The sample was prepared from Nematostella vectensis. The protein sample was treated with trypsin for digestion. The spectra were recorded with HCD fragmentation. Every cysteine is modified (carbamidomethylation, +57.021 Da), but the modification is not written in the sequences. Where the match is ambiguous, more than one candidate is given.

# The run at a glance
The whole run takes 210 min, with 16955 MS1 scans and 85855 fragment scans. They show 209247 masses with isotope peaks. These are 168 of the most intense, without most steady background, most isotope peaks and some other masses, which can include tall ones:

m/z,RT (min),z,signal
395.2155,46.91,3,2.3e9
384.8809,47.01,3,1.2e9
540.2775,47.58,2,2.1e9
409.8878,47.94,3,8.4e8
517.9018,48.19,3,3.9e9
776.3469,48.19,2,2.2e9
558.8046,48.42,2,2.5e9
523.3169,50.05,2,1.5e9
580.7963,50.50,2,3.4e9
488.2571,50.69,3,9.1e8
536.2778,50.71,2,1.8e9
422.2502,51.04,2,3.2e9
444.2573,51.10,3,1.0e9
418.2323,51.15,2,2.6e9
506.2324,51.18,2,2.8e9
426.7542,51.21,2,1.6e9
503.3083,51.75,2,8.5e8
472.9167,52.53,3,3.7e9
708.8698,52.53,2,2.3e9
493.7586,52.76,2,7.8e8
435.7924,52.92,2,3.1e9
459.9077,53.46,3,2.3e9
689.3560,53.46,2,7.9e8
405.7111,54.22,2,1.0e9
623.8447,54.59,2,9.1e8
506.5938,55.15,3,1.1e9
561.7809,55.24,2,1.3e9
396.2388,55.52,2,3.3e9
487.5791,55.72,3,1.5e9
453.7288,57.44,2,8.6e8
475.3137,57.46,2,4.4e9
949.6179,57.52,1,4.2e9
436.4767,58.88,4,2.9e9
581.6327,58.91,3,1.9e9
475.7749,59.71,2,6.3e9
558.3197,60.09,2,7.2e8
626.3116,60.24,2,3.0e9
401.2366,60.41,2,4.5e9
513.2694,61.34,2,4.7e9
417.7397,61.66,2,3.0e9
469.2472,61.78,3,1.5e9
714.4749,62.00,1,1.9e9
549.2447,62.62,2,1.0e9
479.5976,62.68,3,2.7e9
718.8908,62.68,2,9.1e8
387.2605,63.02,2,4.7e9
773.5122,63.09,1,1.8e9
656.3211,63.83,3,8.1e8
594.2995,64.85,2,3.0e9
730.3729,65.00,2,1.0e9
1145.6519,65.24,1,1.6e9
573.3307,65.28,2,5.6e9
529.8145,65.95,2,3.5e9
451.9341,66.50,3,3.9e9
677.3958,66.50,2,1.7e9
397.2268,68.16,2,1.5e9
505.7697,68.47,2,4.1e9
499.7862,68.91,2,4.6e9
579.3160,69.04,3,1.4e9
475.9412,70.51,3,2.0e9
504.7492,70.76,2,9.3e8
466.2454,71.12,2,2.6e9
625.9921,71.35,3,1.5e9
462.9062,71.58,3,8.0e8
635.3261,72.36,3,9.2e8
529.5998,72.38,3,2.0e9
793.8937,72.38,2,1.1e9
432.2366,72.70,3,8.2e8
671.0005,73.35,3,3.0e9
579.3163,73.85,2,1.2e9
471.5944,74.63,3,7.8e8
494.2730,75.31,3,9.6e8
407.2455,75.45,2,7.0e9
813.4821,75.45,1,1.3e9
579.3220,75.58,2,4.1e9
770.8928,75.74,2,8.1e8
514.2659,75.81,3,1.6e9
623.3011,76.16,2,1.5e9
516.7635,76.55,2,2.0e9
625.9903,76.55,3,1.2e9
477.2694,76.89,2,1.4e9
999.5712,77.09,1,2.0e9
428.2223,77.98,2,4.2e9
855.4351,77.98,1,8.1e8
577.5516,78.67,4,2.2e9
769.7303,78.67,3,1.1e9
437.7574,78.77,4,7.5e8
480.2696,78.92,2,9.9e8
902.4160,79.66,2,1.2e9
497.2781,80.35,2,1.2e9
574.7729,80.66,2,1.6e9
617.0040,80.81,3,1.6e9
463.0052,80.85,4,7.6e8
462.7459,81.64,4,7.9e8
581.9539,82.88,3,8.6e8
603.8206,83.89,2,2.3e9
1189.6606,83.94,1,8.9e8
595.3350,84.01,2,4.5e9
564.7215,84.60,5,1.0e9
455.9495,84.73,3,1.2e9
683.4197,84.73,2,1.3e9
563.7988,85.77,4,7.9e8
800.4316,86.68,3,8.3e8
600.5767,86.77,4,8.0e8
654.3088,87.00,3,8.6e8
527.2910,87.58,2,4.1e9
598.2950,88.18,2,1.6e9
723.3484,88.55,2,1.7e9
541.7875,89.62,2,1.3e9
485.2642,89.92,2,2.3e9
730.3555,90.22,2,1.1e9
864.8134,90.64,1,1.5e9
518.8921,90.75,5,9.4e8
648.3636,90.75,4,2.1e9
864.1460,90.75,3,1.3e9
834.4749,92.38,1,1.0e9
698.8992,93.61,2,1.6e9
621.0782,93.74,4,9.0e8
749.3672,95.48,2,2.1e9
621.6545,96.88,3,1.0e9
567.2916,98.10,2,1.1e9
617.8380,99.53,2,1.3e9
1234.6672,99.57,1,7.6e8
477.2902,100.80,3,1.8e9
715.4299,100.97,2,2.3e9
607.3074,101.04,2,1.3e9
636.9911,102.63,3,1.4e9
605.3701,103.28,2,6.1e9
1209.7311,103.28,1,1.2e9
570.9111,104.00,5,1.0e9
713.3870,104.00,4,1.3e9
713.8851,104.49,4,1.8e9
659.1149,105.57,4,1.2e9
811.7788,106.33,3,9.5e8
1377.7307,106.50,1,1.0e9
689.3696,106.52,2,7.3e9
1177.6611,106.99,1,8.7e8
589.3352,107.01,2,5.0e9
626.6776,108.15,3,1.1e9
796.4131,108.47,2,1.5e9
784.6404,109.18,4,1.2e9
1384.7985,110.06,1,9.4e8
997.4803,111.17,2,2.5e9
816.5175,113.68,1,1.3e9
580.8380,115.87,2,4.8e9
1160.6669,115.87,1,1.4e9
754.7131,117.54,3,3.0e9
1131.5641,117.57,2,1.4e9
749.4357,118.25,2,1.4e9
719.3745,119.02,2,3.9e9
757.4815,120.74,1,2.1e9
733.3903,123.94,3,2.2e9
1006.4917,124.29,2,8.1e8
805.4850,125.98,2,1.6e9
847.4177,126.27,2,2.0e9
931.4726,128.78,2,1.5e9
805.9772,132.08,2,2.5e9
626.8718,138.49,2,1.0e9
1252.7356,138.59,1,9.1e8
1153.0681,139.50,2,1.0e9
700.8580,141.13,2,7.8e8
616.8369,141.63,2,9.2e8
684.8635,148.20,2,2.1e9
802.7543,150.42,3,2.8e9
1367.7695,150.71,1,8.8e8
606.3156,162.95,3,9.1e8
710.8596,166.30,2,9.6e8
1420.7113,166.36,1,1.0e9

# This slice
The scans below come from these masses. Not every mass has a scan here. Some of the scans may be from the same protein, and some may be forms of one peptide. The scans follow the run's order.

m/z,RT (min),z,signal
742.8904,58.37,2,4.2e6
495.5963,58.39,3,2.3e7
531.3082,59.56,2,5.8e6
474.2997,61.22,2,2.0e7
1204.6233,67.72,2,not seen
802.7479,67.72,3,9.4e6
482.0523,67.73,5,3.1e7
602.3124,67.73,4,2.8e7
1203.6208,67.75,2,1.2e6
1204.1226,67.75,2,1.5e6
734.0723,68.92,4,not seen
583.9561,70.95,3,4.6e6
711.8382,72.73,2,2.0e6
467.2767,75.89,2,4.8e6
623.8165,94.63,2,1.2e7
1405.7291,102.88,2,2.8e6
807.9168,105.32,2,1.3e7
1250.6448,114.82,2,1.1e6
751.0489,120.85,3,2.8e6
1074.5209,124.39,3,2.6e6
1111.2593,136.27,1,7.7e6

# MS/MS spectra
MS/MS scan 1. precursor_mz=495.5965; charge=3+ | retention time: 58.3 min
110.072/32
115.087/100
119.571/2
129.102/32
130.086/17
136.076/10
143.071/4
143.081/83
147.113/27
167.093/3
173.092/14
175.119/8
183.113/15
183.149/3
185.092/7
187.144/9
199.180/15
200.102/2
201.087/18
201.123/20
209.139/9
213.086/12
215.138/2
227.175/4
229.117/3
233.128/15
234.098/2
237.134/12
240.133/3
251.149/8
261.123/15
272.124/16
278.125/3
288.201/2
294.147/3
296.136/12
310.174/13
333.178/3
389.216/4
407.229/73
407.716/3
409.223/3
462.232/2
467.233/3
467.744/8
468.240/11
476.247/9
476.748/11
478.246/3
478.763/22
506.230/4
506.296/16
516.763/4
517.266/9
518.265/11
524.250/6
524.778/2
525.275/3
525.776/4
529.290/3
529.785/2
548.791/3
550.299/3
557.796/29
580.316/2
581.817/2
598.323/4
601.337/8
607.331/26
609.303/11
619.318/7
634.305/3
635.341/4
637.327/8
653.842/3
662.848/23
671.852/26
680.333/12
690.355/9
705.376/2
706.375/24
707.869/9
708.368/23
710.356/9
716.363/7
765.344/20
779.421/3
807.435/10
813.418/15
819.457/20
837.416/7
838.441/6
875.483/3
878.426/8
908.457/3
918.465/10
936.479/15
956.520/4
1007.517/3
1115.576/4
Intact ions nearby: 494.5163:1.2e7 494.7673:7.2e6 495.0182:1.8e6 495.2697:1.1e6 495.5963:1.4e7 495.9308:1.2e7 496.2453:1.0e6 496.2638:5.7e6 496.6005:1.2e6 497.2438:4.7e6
First choice: AAEVGTHLAEVPYK 99%
Fragment assignments:
ion	m/z
immonium H	110.072
a2	115.087
y1-H2O	129.102
y1-NH3	130.086
immonium Y	136.076
b2	143.081
y1	147.113
internal AE-CO	173.092
internal AE	201.087
internal EV-CO	201.123
internal EV	229.117
internal PY-CO	233.128
internal HL	251.149
internal PY	261.123
b3	272.124
internal GTH-H2O	278.125
internal GTH	296.136
y2	310.174
y3-H2O	389.216
y3	407.229
y8^2	478.763
y4	506.296
y9^2	529.290
y10-H2O^2	548.791
y10^2	557.796
y11-H2O^2	598.323
y11^2	607.331
y5	635.341
y12-H2O^2	662.848
y12^2	671.852
y6	706.375
y7	819.457
y8	956.520

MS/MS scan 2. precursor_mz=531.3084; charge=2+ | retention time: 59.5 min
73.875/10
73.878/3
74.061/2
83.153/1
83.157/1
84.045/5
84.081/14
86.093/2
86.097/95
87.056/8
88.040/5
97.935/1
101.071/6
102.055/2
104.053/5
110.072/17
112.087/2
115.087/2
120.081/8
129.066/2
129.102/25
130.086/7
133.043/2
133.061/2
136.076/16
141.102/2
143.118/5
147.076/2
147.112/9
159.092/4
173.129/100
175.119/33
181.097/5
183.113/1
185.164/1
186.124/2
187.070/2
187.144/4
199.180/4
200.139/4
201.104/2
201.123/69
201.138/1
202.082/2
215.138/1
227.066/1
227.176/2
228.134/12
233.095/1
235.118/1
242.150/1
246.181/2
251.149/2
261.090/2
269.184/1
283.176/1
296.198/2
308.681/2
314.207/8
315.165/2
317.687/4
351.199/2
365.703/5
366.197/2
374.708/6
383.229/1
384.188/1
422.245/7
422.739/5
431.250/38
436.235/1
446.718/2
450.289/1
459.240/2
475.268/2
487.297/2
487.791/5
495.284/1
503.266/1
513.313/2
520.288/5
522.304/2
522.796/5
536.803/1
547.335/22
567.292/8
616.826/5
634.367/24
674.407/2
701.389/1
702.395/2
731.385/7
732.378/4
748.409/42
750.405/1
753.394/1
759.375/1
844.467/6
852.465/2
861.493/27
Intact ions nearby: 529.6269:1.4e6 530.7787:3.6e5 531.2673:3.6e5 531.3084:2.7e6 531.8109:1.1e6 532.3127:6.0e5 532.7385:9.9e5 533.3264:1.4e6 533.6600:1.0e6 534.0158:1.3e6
First choice: SLLNSPFKR 99%
Fragment assignments:
ion	m/z
immonium K-NH3	84.081
immonium L/I	86.097
immonium N	87.056
immonium R-NH3	112.087
immonium F	120.081
a2	173.129
y1	175.119
b2-H2O	183.113
internal LL-CO	199.180
internal LN-CO	200.139
b2	201.123
internal NS	202.082
internal LL	227.176
internal LN	228.134
b3-H2O	296.198
y5-H2O^2	308.681
b3	314.207
internal LNS	315.165
y5^2	317.687
y6-H2O^2	365.703
y6-NH3^2	366.197
y6^2	374.708
y7-H2O^2	422.245
y7-NH3^2	422.739
y7^2	431.250
y8^2	487.791
parent-H2O^2	522.304
parent-NH3^2	522.796
y4	547.335
y5	634.367
y6-NH3	731.385
y6	748.409
y7-NH3	844.467
y7	861.493

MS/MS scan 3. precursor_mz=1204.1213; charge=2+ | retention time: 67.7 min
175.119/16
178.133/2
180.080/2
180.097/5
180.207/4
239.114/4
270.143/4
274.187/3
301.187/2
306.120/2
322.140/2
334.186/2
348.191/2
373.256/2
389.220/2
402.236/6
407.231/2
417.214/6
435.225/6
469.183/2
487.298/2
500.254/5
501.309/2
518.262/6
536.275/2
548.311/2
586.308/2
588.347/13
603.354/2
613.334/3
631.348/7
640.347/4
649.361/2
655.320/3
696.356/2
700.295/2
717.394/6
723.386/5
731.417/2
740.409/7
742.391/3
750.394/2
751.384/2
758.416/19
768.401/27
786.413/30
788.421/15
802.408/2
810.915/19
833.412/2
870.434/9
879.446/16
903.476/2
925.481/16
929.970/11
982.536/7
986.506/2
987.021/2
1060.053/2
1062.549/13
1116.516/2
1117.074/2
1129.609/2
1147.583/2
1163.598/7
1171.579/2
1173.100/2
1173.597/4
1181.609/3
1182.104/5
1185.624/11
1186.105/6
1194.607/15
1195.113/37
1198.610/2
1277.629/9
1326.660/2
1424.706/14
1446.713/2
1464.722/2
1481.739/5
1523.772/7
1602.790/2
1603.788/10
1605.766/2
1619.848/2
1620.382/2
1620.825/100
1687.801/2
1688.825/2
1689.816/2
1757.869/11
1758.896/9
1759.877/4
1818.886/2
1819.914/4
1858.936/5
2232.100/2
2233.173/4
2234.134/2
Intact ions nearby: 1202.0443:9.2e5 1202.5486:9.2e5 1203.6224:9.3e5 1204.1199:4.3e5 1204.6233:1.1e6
First choice: LSSFLTHPVFNTHHAETNVVR isolated at M+1 99%
Fragment assignments:
ion	m/z
y1	175.119
internal TH	239.114
b3-H2O	270.143
y2	274.187
internal SSF	322.140
internal HPV	334.186
internal SFL	348.191
y3	373.256
a4	407.231
b4-H2O	417.214
b4	435.225
y4	487.298
b5	548.311
y5	588.347
b6-H2O	631.348
b6	649.361
y6	717.394
a7	758.416
b7-H2O	768.401
b7	786.413
y7	788.421
y14-NH3^2	802.408
y14^2	810.915
y15-H2O^2	870.434
y15^2	879.446
y8	925.481
y16^2	929.970
b9	982.536
y17^2	986.506
y18^2	1060.053
y9	1062.549
b10	1129.609
y10	1163.598
parent-H2O^2	1194.607
parent-NH3^2	1195.113
y11	1277.629
b12-H2O	1326.660
y12	1424.706
b13-NH3	1464.722
b13	1481.739
y13	1523.772
y14-H2O	1602.790
y14-NH3	1603.788
y14	1620.825
b15	1689.816
y15	1757.869
b16	1818.886
y16	1858.936
b20	2232.100

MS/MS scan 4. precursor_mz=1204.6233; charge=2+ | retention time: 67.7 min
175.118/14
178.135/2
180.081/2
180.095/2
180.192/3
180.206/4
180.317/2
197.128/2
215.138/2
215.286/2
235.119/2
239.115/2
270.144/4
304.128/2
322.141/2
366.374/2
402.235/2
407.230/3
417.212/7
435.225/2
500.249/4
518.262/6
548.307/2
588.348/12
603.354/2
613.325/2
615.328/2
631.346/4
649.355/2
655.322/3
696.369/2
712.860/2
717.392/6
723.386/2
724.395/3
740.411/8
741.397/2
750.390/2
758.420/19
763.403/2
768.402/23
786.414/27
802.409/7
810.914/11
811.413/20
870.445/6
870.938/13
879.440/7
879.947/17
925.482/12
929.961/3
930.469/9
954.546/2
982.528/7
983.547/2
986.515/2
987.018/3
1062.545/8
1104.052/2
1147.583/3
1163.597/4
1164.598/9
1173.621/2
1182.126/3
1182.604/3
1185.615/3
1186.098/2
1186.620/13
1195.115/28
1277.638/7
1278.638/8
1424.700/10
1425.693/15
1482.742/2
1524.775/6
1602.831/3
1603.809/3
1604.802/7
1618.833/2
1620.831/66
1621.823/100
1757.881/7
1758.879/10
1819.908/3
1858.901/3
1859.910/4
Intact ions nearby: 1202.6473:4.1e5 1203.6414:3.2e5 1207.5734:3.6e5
First choice: LSSFLTHPVFNTHHAETNVVR isolated at M+2 99%
Fragment assignments:
ion	m/z
y1	175.118
internal PV	197.128
internal LT	215.138
internal HP	235.119
internal TH	239.115
b3-H2O	270.144
internal SSF-H2O	304.128
internal SSF	322.141
a4	407.230
b4-H2O	417.212
b4	435.225
b5	548.307
y5	588.348
b11-H2O^2	613.325
b6-H2O	631.346
b6	649.355
y12^2	712.860
y6	717.392
a7	758.420
b7-H2O	768.402
b7	786.414
y14-NH3^2	802.409
y14^2	810.914
y14^2 M+1	811.413
y15-H2O^2	870.445
y15-NH3^2	870.938
y15^2	879.440
y15^2 M+1	879.947
y8	925.482
y16^2	929.961
y16^2 M+1	930.469
b9	982.528
y17^2	986.515
y17^2 M+1	987.018
y9	1062.545
y10	1163.597
y10 M+1	1164.598
parent-NH3^2	1195.115
y11	1277.638
y11 M+1	1278.638
y12	1424.700
y12 M+1	1425.693
y14-H2O	1602.831
y14-NH3	1603.809
y14-NH3 M+1	1604.802
b14	1618.833
y14	1620.831
y14 M+1	1621.823
y15	1757.881
y15 M+1	1758.879
y16	1858.901
y16 M+1	1859.910

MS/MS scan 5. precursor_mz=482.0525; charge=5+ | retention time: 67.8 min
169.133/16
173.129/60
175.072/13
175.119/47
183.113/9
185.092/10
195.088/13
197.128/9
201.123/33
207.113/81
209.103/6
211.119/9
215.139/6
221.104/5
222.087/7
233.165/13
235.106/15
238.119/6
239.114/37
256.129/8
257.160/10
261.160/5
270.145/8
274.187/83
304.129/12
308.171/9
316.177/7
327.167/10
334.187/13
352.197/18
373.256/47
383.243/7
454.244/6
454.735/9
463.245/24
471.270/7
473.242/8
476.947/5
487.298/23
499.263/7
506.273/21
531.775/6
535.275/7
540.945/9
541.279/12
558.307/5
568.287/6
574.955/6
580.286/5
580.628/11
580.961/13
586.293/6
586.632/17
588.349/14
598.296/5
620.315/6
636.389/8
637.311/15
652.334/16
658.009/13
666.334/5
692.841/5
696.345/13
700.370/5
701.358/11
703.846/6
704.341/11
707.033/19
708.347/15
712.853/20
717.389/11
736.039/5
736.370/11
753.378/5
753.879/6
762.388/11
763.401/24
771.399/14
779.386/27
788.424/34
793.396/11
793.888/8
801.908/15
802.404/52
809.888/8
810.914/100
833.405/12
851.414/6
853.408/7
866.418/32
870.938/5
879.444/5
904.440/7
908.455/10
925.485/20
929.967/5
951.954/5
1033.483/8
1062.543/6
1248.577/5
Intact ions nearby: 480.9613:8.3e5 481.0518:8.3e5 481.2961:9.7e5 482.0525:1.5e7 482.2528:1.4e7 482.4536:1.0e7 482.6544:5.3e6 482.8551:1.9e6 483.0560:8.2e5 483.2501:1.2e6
First choice: LSSFLTHPVFNTHHAETNVVR 99%
Fragment assignments:
ion	m/z
internal PV-CO	169.133
a2	173.129
internal SS	175.072
y1	175.119
b2-H2O	183.113
internal PV	197.128
b2	201.123
internal SF-CO	207.113
internal HA	209.103
internal TH-CO	211.119
internal LT	215.139
internal TH-H2O	221.104
internal FL-CO	233.165
internal SF	235.106
internal TH	239.114
y2-NH3	257.160
internal FL	261.160
b3-H2O	270.145
y2	274.187
internal HPV	334.187
internal LTH	352.197
y3	373.256
y8-H2O^2	454.244
y8-NH3^2	454.735
y8^2	463.245
y4	487.298
internal FLTH	499.263
y9^2	531.775
y14^3	540.945
y14^3 M+1	541.279
y15^3	586.632
y5	588.349
y16^3	620.315
y17^3	658.009
internal PVFNTH	696.345
y12-H2O^2	703.846
y12-NH3^2	704.341
y18^3	707.033
y12^2	712.853
y6	717.389
y19^3	736.039
y19^3 M+1	736.370
y13-H2O^2	753.378
y13-NH3^2	753.879
y13^2	762.388
y7-NH3	771.399
y7	788.424
y14-H2O^2	801.908
y14-NH3^2	802.404
y14^2	810.914
y15-NH3^2	870.938
y15^2	879.444
y8-NH3	908.455
y8	925.485
y16^2	929.967
b17-NH3^2	951.954
y9	1062.543

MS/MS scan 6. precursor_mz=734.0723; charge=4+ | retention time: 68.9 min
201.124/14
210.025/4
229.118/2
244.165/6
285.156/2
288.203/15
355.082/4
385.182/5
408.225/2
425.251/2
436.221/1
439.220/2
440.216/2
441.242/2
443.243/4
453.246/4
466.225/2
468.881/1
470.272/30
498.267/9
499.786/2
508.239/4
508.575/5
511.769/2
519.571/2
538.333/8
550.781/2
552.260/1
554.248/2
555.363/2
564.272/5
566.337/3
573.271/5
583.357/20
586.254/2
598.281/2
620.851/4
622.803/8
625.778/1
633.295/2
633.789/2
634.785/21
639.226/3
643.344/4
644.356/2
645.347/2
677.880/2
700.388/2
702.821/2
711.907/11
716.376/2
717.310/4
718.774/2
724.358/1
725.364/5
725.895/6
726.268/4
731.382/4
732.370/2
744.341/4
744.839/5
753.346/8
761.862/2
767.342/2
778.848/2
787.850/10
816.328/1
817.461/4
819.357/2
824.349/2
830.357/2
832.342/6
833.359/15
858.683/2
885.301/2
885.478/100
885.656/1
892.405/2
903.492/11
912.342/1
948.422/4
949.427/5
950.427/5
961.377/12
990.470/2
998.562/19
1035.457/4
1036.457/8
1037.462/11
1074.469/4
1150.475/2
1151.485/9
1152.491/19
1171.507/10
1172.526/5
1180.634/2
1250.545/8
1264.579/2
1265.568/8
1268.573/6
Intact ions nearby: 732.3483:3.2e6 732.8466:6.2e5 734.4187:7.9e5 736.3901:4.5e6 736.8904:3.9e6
First choice: VDDKHGDQHLVCTCPPLEDYDYEK 99%
Fragment assignments:
ion	m/z
y3	439.220
b4-H2O	440.216
b12^3	468.881
y4	554.248
b10-H2O^2	564.272
b10^2	573.271
y9^2	586.254
b11^2	622.803
y10-H2O^2	625.778
y10^2	634.785
b12^2	702.821
y5	717.310
b13-H2O^2	744.341
b13-NH3^2	744.839
b13^2	753.346
b7	767.342
b14-H2O^2	824.349
y6	832.342
b14^2	833.359
y7	961.377
y8	1074.469
y9	1171.507
y10-H2O	1250.545
y10	1268.573

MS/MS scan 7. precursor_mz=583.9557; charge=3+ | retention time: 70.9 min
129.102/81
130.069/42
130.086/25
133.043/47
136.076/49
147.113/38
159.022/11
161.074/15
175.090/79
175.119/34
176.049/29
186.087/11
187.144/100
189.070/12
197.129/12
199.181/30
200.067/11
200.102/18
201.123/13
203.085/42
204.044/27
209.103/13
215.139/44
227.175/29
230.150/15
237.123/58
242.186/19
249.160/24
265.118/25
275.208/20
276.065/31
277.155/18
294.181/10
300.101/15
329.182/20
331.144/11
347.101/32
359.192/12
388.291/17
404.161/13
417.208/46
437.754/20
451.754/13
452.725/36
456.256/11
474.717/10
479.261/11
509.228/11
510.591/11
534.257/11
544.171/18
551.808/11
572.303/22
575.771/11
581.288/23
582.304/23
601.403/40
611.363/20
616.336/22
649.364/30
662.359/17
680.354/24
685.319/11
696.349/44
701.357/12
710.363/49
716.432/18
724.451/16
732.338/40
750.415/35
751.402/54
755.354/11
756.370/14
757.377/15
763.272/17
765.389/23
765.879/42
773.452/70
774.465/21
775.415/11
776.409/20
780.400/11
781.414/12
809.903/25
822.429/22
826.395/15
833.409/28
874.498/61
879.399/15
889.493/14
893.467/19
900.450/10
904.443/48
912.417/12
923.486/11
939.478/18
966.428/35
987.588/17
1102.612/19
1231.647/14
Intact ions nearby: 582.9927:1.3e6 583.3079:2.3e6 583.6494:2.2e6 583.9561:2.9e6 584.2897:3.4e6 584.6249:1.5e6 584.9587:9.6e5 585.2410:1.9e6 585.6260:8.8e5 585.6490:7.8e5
First choice: MAQGMEDLTGDGGVLKK 99%
Fragment assignments:
ion	m/z
y1-H2O	129.102
y1-NH3	130.086
y1	147.113
a2	175.090
b2	203.085
y2	275.208
b3	331.144
y3	388.291
y9^2	437.754
y11^2	551.808
y6	601.403
y12^2	616.336
y14-H2O^2	701.357
y14^2	710.363
y7	716.432
b7	763.272
y15-H2O^2	765.389
y15-NH3^2	765.879
y8	773.452
y16^2	809.903
y9	874.498
y10	987.588
y11	1102.612
y12	1231.647
Probable co-eluting peptide: CDAAAVVCFR, charge 2, m/z 584.77; its peaks: y1 175.119, b2 276.065, b3 347.101, y4 581.288, y5 680.354, y7 822.429, y8 893.467

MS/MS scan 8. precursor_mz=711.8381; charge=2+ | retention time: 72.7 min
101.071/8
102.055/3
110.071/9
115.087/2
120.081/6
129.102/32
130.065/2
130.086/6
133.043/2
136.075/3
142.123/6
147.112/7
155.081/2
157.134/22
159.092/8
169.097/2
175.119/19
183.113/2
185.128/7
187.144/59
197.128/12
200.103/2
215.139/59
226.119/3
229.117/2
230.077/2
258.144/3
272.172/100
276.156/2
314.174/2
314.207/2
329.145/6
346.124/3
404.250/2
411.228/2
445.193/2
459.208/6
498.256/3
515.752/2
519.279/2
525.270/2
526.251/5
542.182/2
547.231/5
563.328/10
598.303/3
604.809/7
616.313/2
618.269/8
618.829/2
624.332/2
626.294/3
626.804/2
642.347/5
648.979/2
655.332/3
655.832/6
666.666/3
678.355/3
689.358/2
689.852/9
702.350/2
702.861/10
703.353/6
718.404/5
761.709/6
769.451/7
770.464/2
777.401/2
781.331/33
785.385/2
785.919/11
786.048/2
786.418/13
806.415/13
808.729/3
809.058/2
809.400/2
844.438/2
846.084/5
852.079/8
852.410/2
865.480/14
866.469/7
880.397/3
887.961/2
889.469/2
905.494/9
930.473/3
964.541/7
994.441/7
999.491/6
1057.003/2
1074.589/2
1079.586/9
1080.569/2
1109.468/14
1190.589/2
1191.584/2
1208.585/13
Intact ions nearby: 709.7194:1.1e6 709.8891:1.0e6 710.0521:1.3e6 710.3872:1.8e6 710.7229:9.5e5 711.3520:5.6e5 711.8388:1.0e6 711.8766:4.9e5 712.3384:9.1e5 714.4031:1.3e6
First choice: TLVDNVYACDPR 99%
Fragment assignments:
ion	m/z
immonium C(cam)	133.043
immonium Y	136.075
y1	175.119
a2	187.144
b2-H2O	197.128
b2	215.139
internal DN	230.077
y2	272.172
b3	314.207
internal VDN	329.145
b4-H2O	411.228
b5-H2O	525.270
b5-NH3	526.251
y4	547.231
y5	618.269
b6-H2O	624.332
b6	642.347
y6	781.331
y7	880.397
y8	994.441
y9	1109.468

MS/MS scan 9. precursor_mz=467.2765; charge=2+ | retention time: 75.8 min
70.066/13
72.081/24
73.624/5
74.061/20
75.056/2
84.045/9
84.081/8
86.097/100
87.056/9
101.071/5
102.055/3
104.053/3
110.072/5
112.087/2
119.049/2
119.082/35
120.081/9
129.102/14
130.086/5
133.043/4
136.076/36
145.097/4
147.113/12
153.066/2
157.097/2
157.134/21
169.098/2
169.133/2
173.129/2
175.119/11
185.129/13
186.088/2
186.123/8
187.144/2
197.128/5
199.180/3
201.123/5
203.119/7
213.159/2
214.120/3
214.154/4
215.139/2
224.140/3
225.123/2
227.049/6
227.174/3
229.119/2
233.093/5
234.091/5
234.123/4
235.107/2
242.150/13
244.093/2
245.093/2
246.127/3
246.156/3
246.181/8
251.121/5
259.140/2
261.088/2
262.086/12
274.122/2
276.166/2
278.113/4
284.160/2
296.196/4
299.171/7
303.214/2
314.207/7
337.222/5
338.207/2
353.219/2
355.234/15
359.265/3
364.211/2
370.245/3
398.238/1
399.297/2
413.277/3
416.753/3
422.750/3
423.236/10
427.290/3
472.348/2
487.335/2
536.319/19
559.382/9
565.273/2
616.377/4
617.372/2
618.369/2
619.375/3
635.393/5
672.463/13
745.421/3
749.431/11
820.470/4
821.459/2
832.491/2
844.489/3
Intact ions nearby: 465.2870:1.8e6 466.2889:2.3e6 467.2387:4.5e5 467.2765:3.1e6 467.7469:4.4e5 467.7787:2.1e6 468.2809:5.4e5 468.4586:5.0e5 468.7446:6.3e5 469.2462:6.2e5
First choice: TCLSLLVK 99%
Fragment assignments:
ion	m/z
immonium V	72.081
a1	74.061
immonium K-NH3	84.081
immonium L/I	86.097
y1-H2O	129.102
y1-NH3	130.086
immonium C(cam)	133.043
y1	147.113
a2	234.091
y2	246.181
b2	262.086
internal LSL-H2O	296.196
internal LSL	314.207
y3	359.265
internal SLLV	413.277
y7^2	416.753
internal LSLL	427.290
y4	472.348
y5	559.382
y6	672.463
y7	832.491

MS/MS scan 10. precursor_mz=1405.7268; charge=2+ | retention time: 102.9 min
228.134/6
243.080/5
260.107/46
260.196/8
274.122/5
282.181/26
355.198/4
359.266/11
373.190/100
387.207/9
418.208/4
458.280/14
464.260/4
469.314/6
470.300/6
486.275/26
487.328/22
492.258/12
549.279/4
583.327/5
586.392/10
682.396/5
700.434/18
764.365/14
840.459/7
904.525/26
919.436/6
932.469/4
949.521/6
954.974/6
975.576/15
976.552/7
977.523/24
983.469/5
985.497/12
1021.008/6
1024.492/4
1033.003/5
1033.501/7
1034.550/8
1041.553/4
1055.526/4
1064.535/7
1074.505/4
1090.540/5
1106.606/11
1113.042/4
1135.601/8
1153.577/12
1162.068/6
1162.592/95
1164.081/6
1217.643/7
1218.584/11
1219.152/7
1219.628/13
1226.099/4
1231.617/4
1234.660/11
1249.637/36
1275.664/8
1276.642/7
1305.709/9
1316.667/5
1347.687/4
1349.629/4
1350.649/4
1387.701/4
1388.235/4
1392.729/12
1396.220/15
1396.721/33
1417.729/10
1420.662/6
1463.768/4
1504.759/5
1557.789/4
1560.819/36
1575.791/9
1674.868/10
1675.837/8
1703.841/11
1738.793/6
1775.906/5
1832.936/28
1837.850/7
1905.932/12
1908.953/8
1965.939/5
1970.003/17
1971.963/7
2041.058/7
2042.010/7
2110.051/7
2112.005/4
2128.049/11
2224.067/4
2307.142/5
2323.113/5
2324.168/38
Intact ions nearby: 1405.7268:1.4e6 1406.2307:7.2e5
First choice: VCLIPVSAHGTNPASAQMAGFNVQVIK isolated at M+1 99%
Fragment assignments:
ion	m/z
internal VQ	228.134
b2	260.107
y2	260.196
internal CL	274.122
internal PVSA	355.198
y3	359.266
b3	373.190
internal CLI	387.207
internal GFNV	418.208
a4	458.280
y4-H2O	469.314
y4-NH3	470.300
b4	486.275
y4	487.328
internal PVSAH	492.258
internal PVSAHG	549.279
b5	583.327
y5	586.392
b6	682.396
y6	700.434
b8	840.459
y8	904.525
y9	975.576
b9	977.523
y19^2	985.497
y20^2	1021.008
b10	1034.550
b21^2	1055.526
y21^2	1064.535
y10	1106.606
b11	1135.601
b23^2	1162.068
y23^2	1162.592
y11-NH3	1217.643
y24^2	1219.152
b24^2	1226.099
b12-H2O	1231.617
y11	1234.660
b12	1249.637
y25^2	1275.664
y12	1305.709
y13	1392.729
parent-H2O^2	1396.220
parent-NH3^2	1396.721
b14	1417.729
y14	1463.768
b15	1504.759
b16-H2O	1557.789
y15	1560.819
b16	1575.791
y16	1674.868
b17	1703.841
y17	1775.906
y18	1832.936
b19	1905.932
y19	1970.003
y20	2041.058
b21	2110.051
y21	2128.049
b22	2224.067
y23-NH3	2307.142
b23	2323.113
y23	2324.168

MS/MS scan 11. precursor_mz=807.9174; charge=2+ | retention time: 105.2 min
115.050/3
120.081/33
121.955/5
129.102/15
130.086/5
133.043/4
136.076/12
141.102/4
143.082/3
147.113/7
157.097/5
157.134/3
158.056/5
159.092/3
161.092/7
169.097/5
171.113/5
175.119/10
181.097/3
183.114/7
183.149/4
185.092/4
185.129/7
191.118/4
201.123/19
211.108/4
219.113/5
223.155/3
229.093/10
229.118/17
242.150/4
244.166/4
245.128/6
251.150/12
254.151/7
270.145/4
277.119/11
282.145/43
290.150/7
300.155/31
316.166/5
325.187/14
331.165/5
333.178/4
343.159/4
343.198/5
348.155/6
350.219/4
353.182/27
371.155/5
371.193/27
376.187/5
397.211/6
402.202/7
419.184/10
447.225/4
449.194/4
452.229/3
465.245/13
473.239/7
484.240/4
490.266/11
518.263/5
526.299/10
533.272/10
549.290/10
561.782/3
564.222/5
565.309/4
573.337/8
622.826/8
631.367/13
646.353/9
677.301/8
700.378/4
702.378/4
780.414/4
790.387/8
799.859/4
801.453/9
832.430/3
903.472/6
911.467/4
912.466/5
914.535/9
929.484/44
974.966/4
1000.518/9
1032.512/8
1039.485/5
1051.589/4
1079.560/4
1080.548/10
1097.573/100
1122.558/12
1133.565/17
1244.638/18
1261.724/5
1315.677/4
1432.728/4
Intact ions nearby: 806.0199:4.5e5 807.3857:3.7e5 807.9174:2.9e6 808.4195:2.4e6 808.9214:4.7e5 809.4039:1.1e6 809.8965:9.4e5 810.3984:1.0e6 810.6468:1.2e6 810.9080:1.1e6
First choice: EVAAFPAPWLNGTNK 99%
Fragment assignments:
ion	m/z
immonium F	120.081
y1-H2O	129.102
y1-NH3	130.086
internal PA-CO	141.102
internal AA	143.082
y1	147.113
immonium W	159.092
internal PA	169.097
internal VA	171.113
internal AF-CO	191.118
a2	201.123
b2-H2O	211.108
internal AF	219.113
b2	229.118
internal VAA	242.150
internal FP	245.128
b3-H2O	282.145
internal AAF	290.150
b3	300.155
internal AFP	316.166
a4	343.198
b4-H2O	353.182
b4	371.193
y4-NH3	402.202
internal PAPW	452.229
y8^2	465.245
a5	490.266
b5	518.263
y5	533.272
y10^2	549.290
internal PAPWL	565.309
y11^2	622.826
y6	646.353
y7	832.430
y8-H2O	911.467
y8	929.484
y9	1000.518
y10-H2O	1079.560
y10-NH3	1080.548
y10	1097.573
y11	1244.638
y12	1315.677

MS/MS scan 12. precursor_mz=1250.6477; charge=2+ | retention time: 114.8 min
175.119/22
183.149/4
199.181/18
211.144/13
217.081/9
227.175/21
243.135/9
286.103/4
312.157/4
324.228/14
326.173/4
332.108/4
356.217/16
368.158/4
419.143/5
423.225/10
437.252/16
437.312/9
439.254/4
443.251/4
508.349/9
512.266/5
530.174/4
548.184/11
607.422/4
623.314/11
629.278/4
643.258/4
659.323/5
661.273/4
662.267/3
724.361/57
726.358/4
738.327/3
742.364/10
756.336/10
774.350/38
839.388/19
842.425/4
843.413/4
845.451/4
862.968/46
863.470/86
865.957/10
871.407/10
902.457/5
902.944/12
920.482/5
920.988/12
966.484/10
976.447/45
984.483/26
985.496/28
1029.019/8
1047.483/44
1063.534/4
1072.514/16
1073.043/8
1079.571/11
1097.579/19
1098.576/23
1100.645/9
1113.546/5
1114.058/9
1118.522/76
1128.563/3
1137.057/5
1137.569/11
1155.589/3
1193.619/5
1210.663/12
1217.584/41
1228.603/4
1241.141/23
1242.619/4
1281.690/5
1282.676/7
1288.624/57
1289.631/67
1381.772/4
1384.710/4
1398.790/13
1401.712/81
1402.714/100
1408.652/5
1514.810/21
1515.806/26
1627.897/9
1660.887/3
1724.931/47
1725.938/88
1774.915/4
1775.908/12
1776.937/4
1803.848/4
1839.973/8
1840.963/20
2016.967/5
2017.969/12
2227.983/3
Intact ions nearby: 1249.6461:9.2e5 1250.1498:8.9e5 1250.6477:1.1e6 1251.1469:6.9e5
First choice: LLESSEDPLILAVAAHDTGEYVR isolated at M+2 99%
Fragment assignments:
ion	m/z
y1	175.119
internal PL-CO	183.149
a2	199.181
internal PL	211.144
internal ES	217.081
b2	227.175
internal LE	243.135
internal PLI	324.228
internal DPL	326.173
internal SED	332.108
b3	356.217
internal SSED	419.143
y3	437.252
internal PLIL	437.312
internal DPLI	439.254
b4	443.251
internal PLILA	508.349
b5-H2O	512.266
y5	623.314
b6	659.323
y6	724.361
b7-H2O	756.336
b7	774.350
y7	839.388
a8	843.413
y16^2	862.968
y16^2 M+1	863.470
b8	871.407
y17^2	920.482
y17^2 M+1	920.988
b9-H2O	966.484
y8	976.447
b9	984.483
y9	1047.483
b10-H2O	1079.571
b10	1097.579
b10 M+1	1098.576
y10	1118.522
b11	1210.663
y11	1217.584
b12	1281.690
y12	1288.624
y12 M+1	1289.631
y13	1401.712
y13 M+1	1402.714
y16	1724.931
y16 M+1	1725.938
b17	1774.915
b17 M+1	1775.908
y17	1839.973
y17 M+1	1840.963

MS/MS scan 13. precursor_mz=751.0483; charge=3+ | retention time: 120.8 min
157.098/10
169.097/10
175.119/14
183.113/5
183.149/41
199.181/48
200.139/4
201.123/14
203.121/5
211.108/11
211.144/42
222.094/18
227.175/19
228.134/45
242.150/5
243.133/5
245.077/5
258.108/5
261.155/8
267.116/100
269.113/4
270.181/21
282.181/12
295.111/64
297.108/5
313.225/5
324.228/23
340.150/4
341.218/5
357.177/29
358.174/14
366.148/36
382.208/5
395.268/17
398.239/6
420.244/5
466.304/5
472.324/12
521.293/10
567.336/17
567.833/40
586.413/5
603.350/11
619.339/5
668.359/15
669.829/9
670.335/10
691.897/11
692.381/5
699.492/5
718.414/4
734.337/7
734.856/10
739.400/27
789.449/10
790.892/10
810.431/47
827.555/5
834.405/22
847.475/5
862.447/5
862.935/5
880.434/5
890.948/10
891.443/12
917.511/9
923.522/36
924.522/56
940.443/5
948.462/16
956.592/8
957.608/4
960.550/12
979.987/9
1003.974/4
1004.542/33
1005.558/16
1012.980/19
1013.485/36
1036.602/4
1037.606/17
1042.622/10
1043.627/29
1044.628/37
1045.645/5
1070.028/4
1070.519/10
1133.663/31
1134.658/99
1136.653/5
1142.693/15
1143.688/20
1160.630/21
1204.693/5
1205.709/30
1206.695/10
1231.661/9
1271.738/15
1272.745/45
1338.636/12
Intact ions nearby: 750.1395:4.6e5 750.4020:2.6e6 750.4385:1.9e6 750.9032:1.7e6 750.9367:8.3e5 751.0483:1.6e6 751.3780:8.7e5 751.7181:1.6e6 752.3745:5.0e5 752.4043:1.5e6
First choice: LLEDLSLEGLQTFREDMNK 90%
Fragment assignments:
ion	m/z
a2	199.181
b2	227.175
y2	261.155
y11^2	669.829
y11^2 M+1	670.335
y13^2	790.892
y14^2	834.405
y15^2	890.948
y15^2 M+1	891.443
y16^2	948.462
y17-H2O^2	1003.974
y17^2	1012.980
y17^2 M+1	1013.485
y11	1338.636

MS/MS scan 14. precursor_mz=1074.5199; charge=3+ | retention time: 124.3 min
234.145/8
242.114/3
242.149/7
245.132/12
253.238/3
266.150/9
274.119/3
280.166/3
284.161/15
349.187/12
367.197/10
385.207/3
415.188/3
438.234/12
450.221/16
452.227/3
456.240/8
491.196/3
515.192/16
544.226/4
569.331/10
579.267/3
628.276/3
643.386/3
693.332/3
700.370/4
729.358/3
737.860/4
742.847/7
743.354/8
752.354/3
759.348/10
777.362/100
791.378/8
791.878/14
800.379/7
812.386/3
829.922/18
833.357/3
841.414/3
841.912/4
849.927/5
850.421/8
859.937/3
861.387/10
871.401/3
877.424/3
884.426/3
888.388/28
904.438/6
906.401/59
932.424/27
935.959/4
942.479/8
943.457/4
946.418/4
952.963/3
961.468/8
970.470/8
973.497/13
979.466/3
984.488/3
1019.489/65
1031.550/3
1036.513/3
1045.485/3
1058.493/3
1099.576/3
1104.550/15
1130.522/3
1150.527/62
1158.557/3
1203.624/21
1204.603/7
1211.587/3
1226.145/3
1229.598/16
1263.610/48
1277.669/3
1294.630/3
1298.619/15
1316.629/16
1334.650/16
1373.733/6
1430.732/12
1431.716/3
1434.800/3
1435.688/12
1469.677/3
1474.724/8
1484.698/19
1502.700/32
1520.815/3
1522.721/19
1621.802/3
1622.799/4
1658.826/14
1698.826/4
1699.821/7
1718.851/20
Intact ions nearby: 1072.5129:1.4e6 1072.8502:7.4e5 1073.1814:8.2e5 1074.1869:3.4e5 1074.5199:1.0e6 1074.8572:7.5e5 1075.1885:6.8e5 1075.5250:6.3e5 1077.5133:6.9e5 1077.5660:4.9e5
First choice: LQDYGFHAPTVSWPVSTALMIEPTESESK isolated at M+1 99%
Fragment assignments:
ion	m/z
y2	234.145
b2	242.149
internal LM	245.132
internal PVS-H2O	266.150
internal SW	274.119
internal PVS	284.161
internal PTVS	385.207
y4	450.221
internal PTESE	544.226
internal PVSTAL	569.331
y5	579.267
b13-H2O^2	742.847
b13-NH3^2	743.354
y7-H2O	759.348
y7	777.362
b14-H2O^2	791.378
b14-NH3^2	791.878
b14^2	800.379
b15-NH3^2	841.414
b15-NH3^2 M+1	841.912
b15^2	849.927
b15^2 M+1	850.421
y16^2	859.937
b7	861.387
b16-H2O^2	884.426
y8-H2O	888.388
y8	906.401
b8	932.424
y17^2	952.963
b18-H2O^2	970.470
b18^2	979.466
y9	1019.489
b10	1130.522
y10	1150.527
b11-H2O	1211.587
b11	1229.598
y11	1263.610
b12-H2O	1298.619
b12	1316.629
y12	1334.650
y13	1435.688
b13-H2O	1484.698
b13	1502.700
y14	1522.721
y15	1621.802
y15 M+1	1622.799
b15	1698.826
b15 M+1	1699.821
y16	1718.851

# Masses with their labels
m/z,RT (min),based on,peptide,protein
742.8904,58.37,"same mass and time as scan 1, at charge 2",AAEVGTHLAEVPYK,glycine dehydrogenase (aminomethyl-transferring) (A7SR35)
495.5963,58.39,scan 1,AAEVGTHLAEVPYK,glycine dehydrogenase (aminomethyl-transferring) (A7SR35)
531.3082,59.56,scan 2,SLLNSPFKR,glycine dehydrogenase (aminomethyl-transferring) (A7SR35)
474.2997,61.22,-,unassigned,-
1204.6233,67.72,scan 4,LSSFLTHPVFNTHHAETNVVR isolated at M+2,glycine dehydrogenase (aminomethyl-transferring) (A7SR35)
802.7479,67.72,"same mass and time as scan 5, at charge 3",LSSFLTHPVFNTHHAETNVVR,glycine dehydrogenase (aminomethyl-transferring) (A7SR35)
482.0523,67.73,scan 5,LSSFLTHPVFNTHHAETNVVR,glycine dehydrogenase (aminomethyl-transferring) (A7SR35)
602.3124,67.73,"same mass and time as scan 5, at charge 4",LSSFLTHPVFNTHHAETNVVR,glycine dehydrogenase (aminomethyl-transferring) (A7SR35)
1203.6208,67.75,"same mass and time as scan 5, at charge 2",LSSFLTHPVFNTHHAETNVVR,glycine dehydrogenase (aminomethyl-transferring) (A7SR35)
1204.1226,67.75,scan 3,LSSFLTHPVFNTHHAETNVVR isolated at M+1,glycine dehydrogenase (aminomethyl-transferring) (A7SR35)
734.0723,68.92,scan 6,VDDKHGDQHLVCTCPPLEDYDYEK,glycine dehydrogenase (aminomethyl-transferring) (A7SR35)
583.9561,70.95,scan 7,MAQGMEDLTGDGGVLKK,peptidylprolyl isomerase (A7RWJ0)
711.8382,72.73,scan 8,TLVDNVYACDPR,Uncharacterized protein (A7RQP4)
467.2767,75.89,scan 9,TCLSLLVK,V-type proton ATPase subunit H (A7S0D1)
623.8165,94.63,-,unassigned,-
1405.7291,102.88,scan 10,VCLIPVSAHGTNPASAQMAGFNVQVIK isolated at M+1,a variant or close relative of glycine dehydrogenase (aminomethyl-transferring) (A7SR35)
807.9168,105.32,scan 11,EVAAFPAPWLNGTNK,glycine dehydrogenase (aminomethyl-transferring) (A7SR35)
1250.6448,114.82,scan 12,LLESSEDPLILAVAAHDTGEYVR isolated at M+2,V-type proton ATPase subunit H (A7S0D1)
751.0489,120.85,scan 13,LLEDLSLEGLQTFREDMNK,Uncharacterized protein (A7RQP4)
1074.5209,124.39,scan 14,LQDYGFHAPTVSWPVSTALMIEPTESESK isolated at M+1,glycine dehydrogenase (aminomethyl-transferring) (A7SR35)
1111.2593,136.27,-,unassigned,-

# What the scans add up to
- Scans 1, 2, 3, 4, 5, 6, 10, 11 and 14: 7 peptides of glycine dehydrogenase (aminomethyl-transferring) (NEMVEDRAFT_v1g173380, A7SR35) or of its close relatives.
- Scans 8 and 13: 2 peptides of Uncharacterized protein (NEMVEDRAFT_v1g240013, A7RQP4). These scans cover residues 268-279 and 383-401 of its 621 residues.
- Scans 9 and 12: 2 peptides of V-type proton ATPase subunit H (NEMVEDRAFT_v1g164874, A7S0D1). These scans cover residues 69-76 and 372-394 of its 449 residues.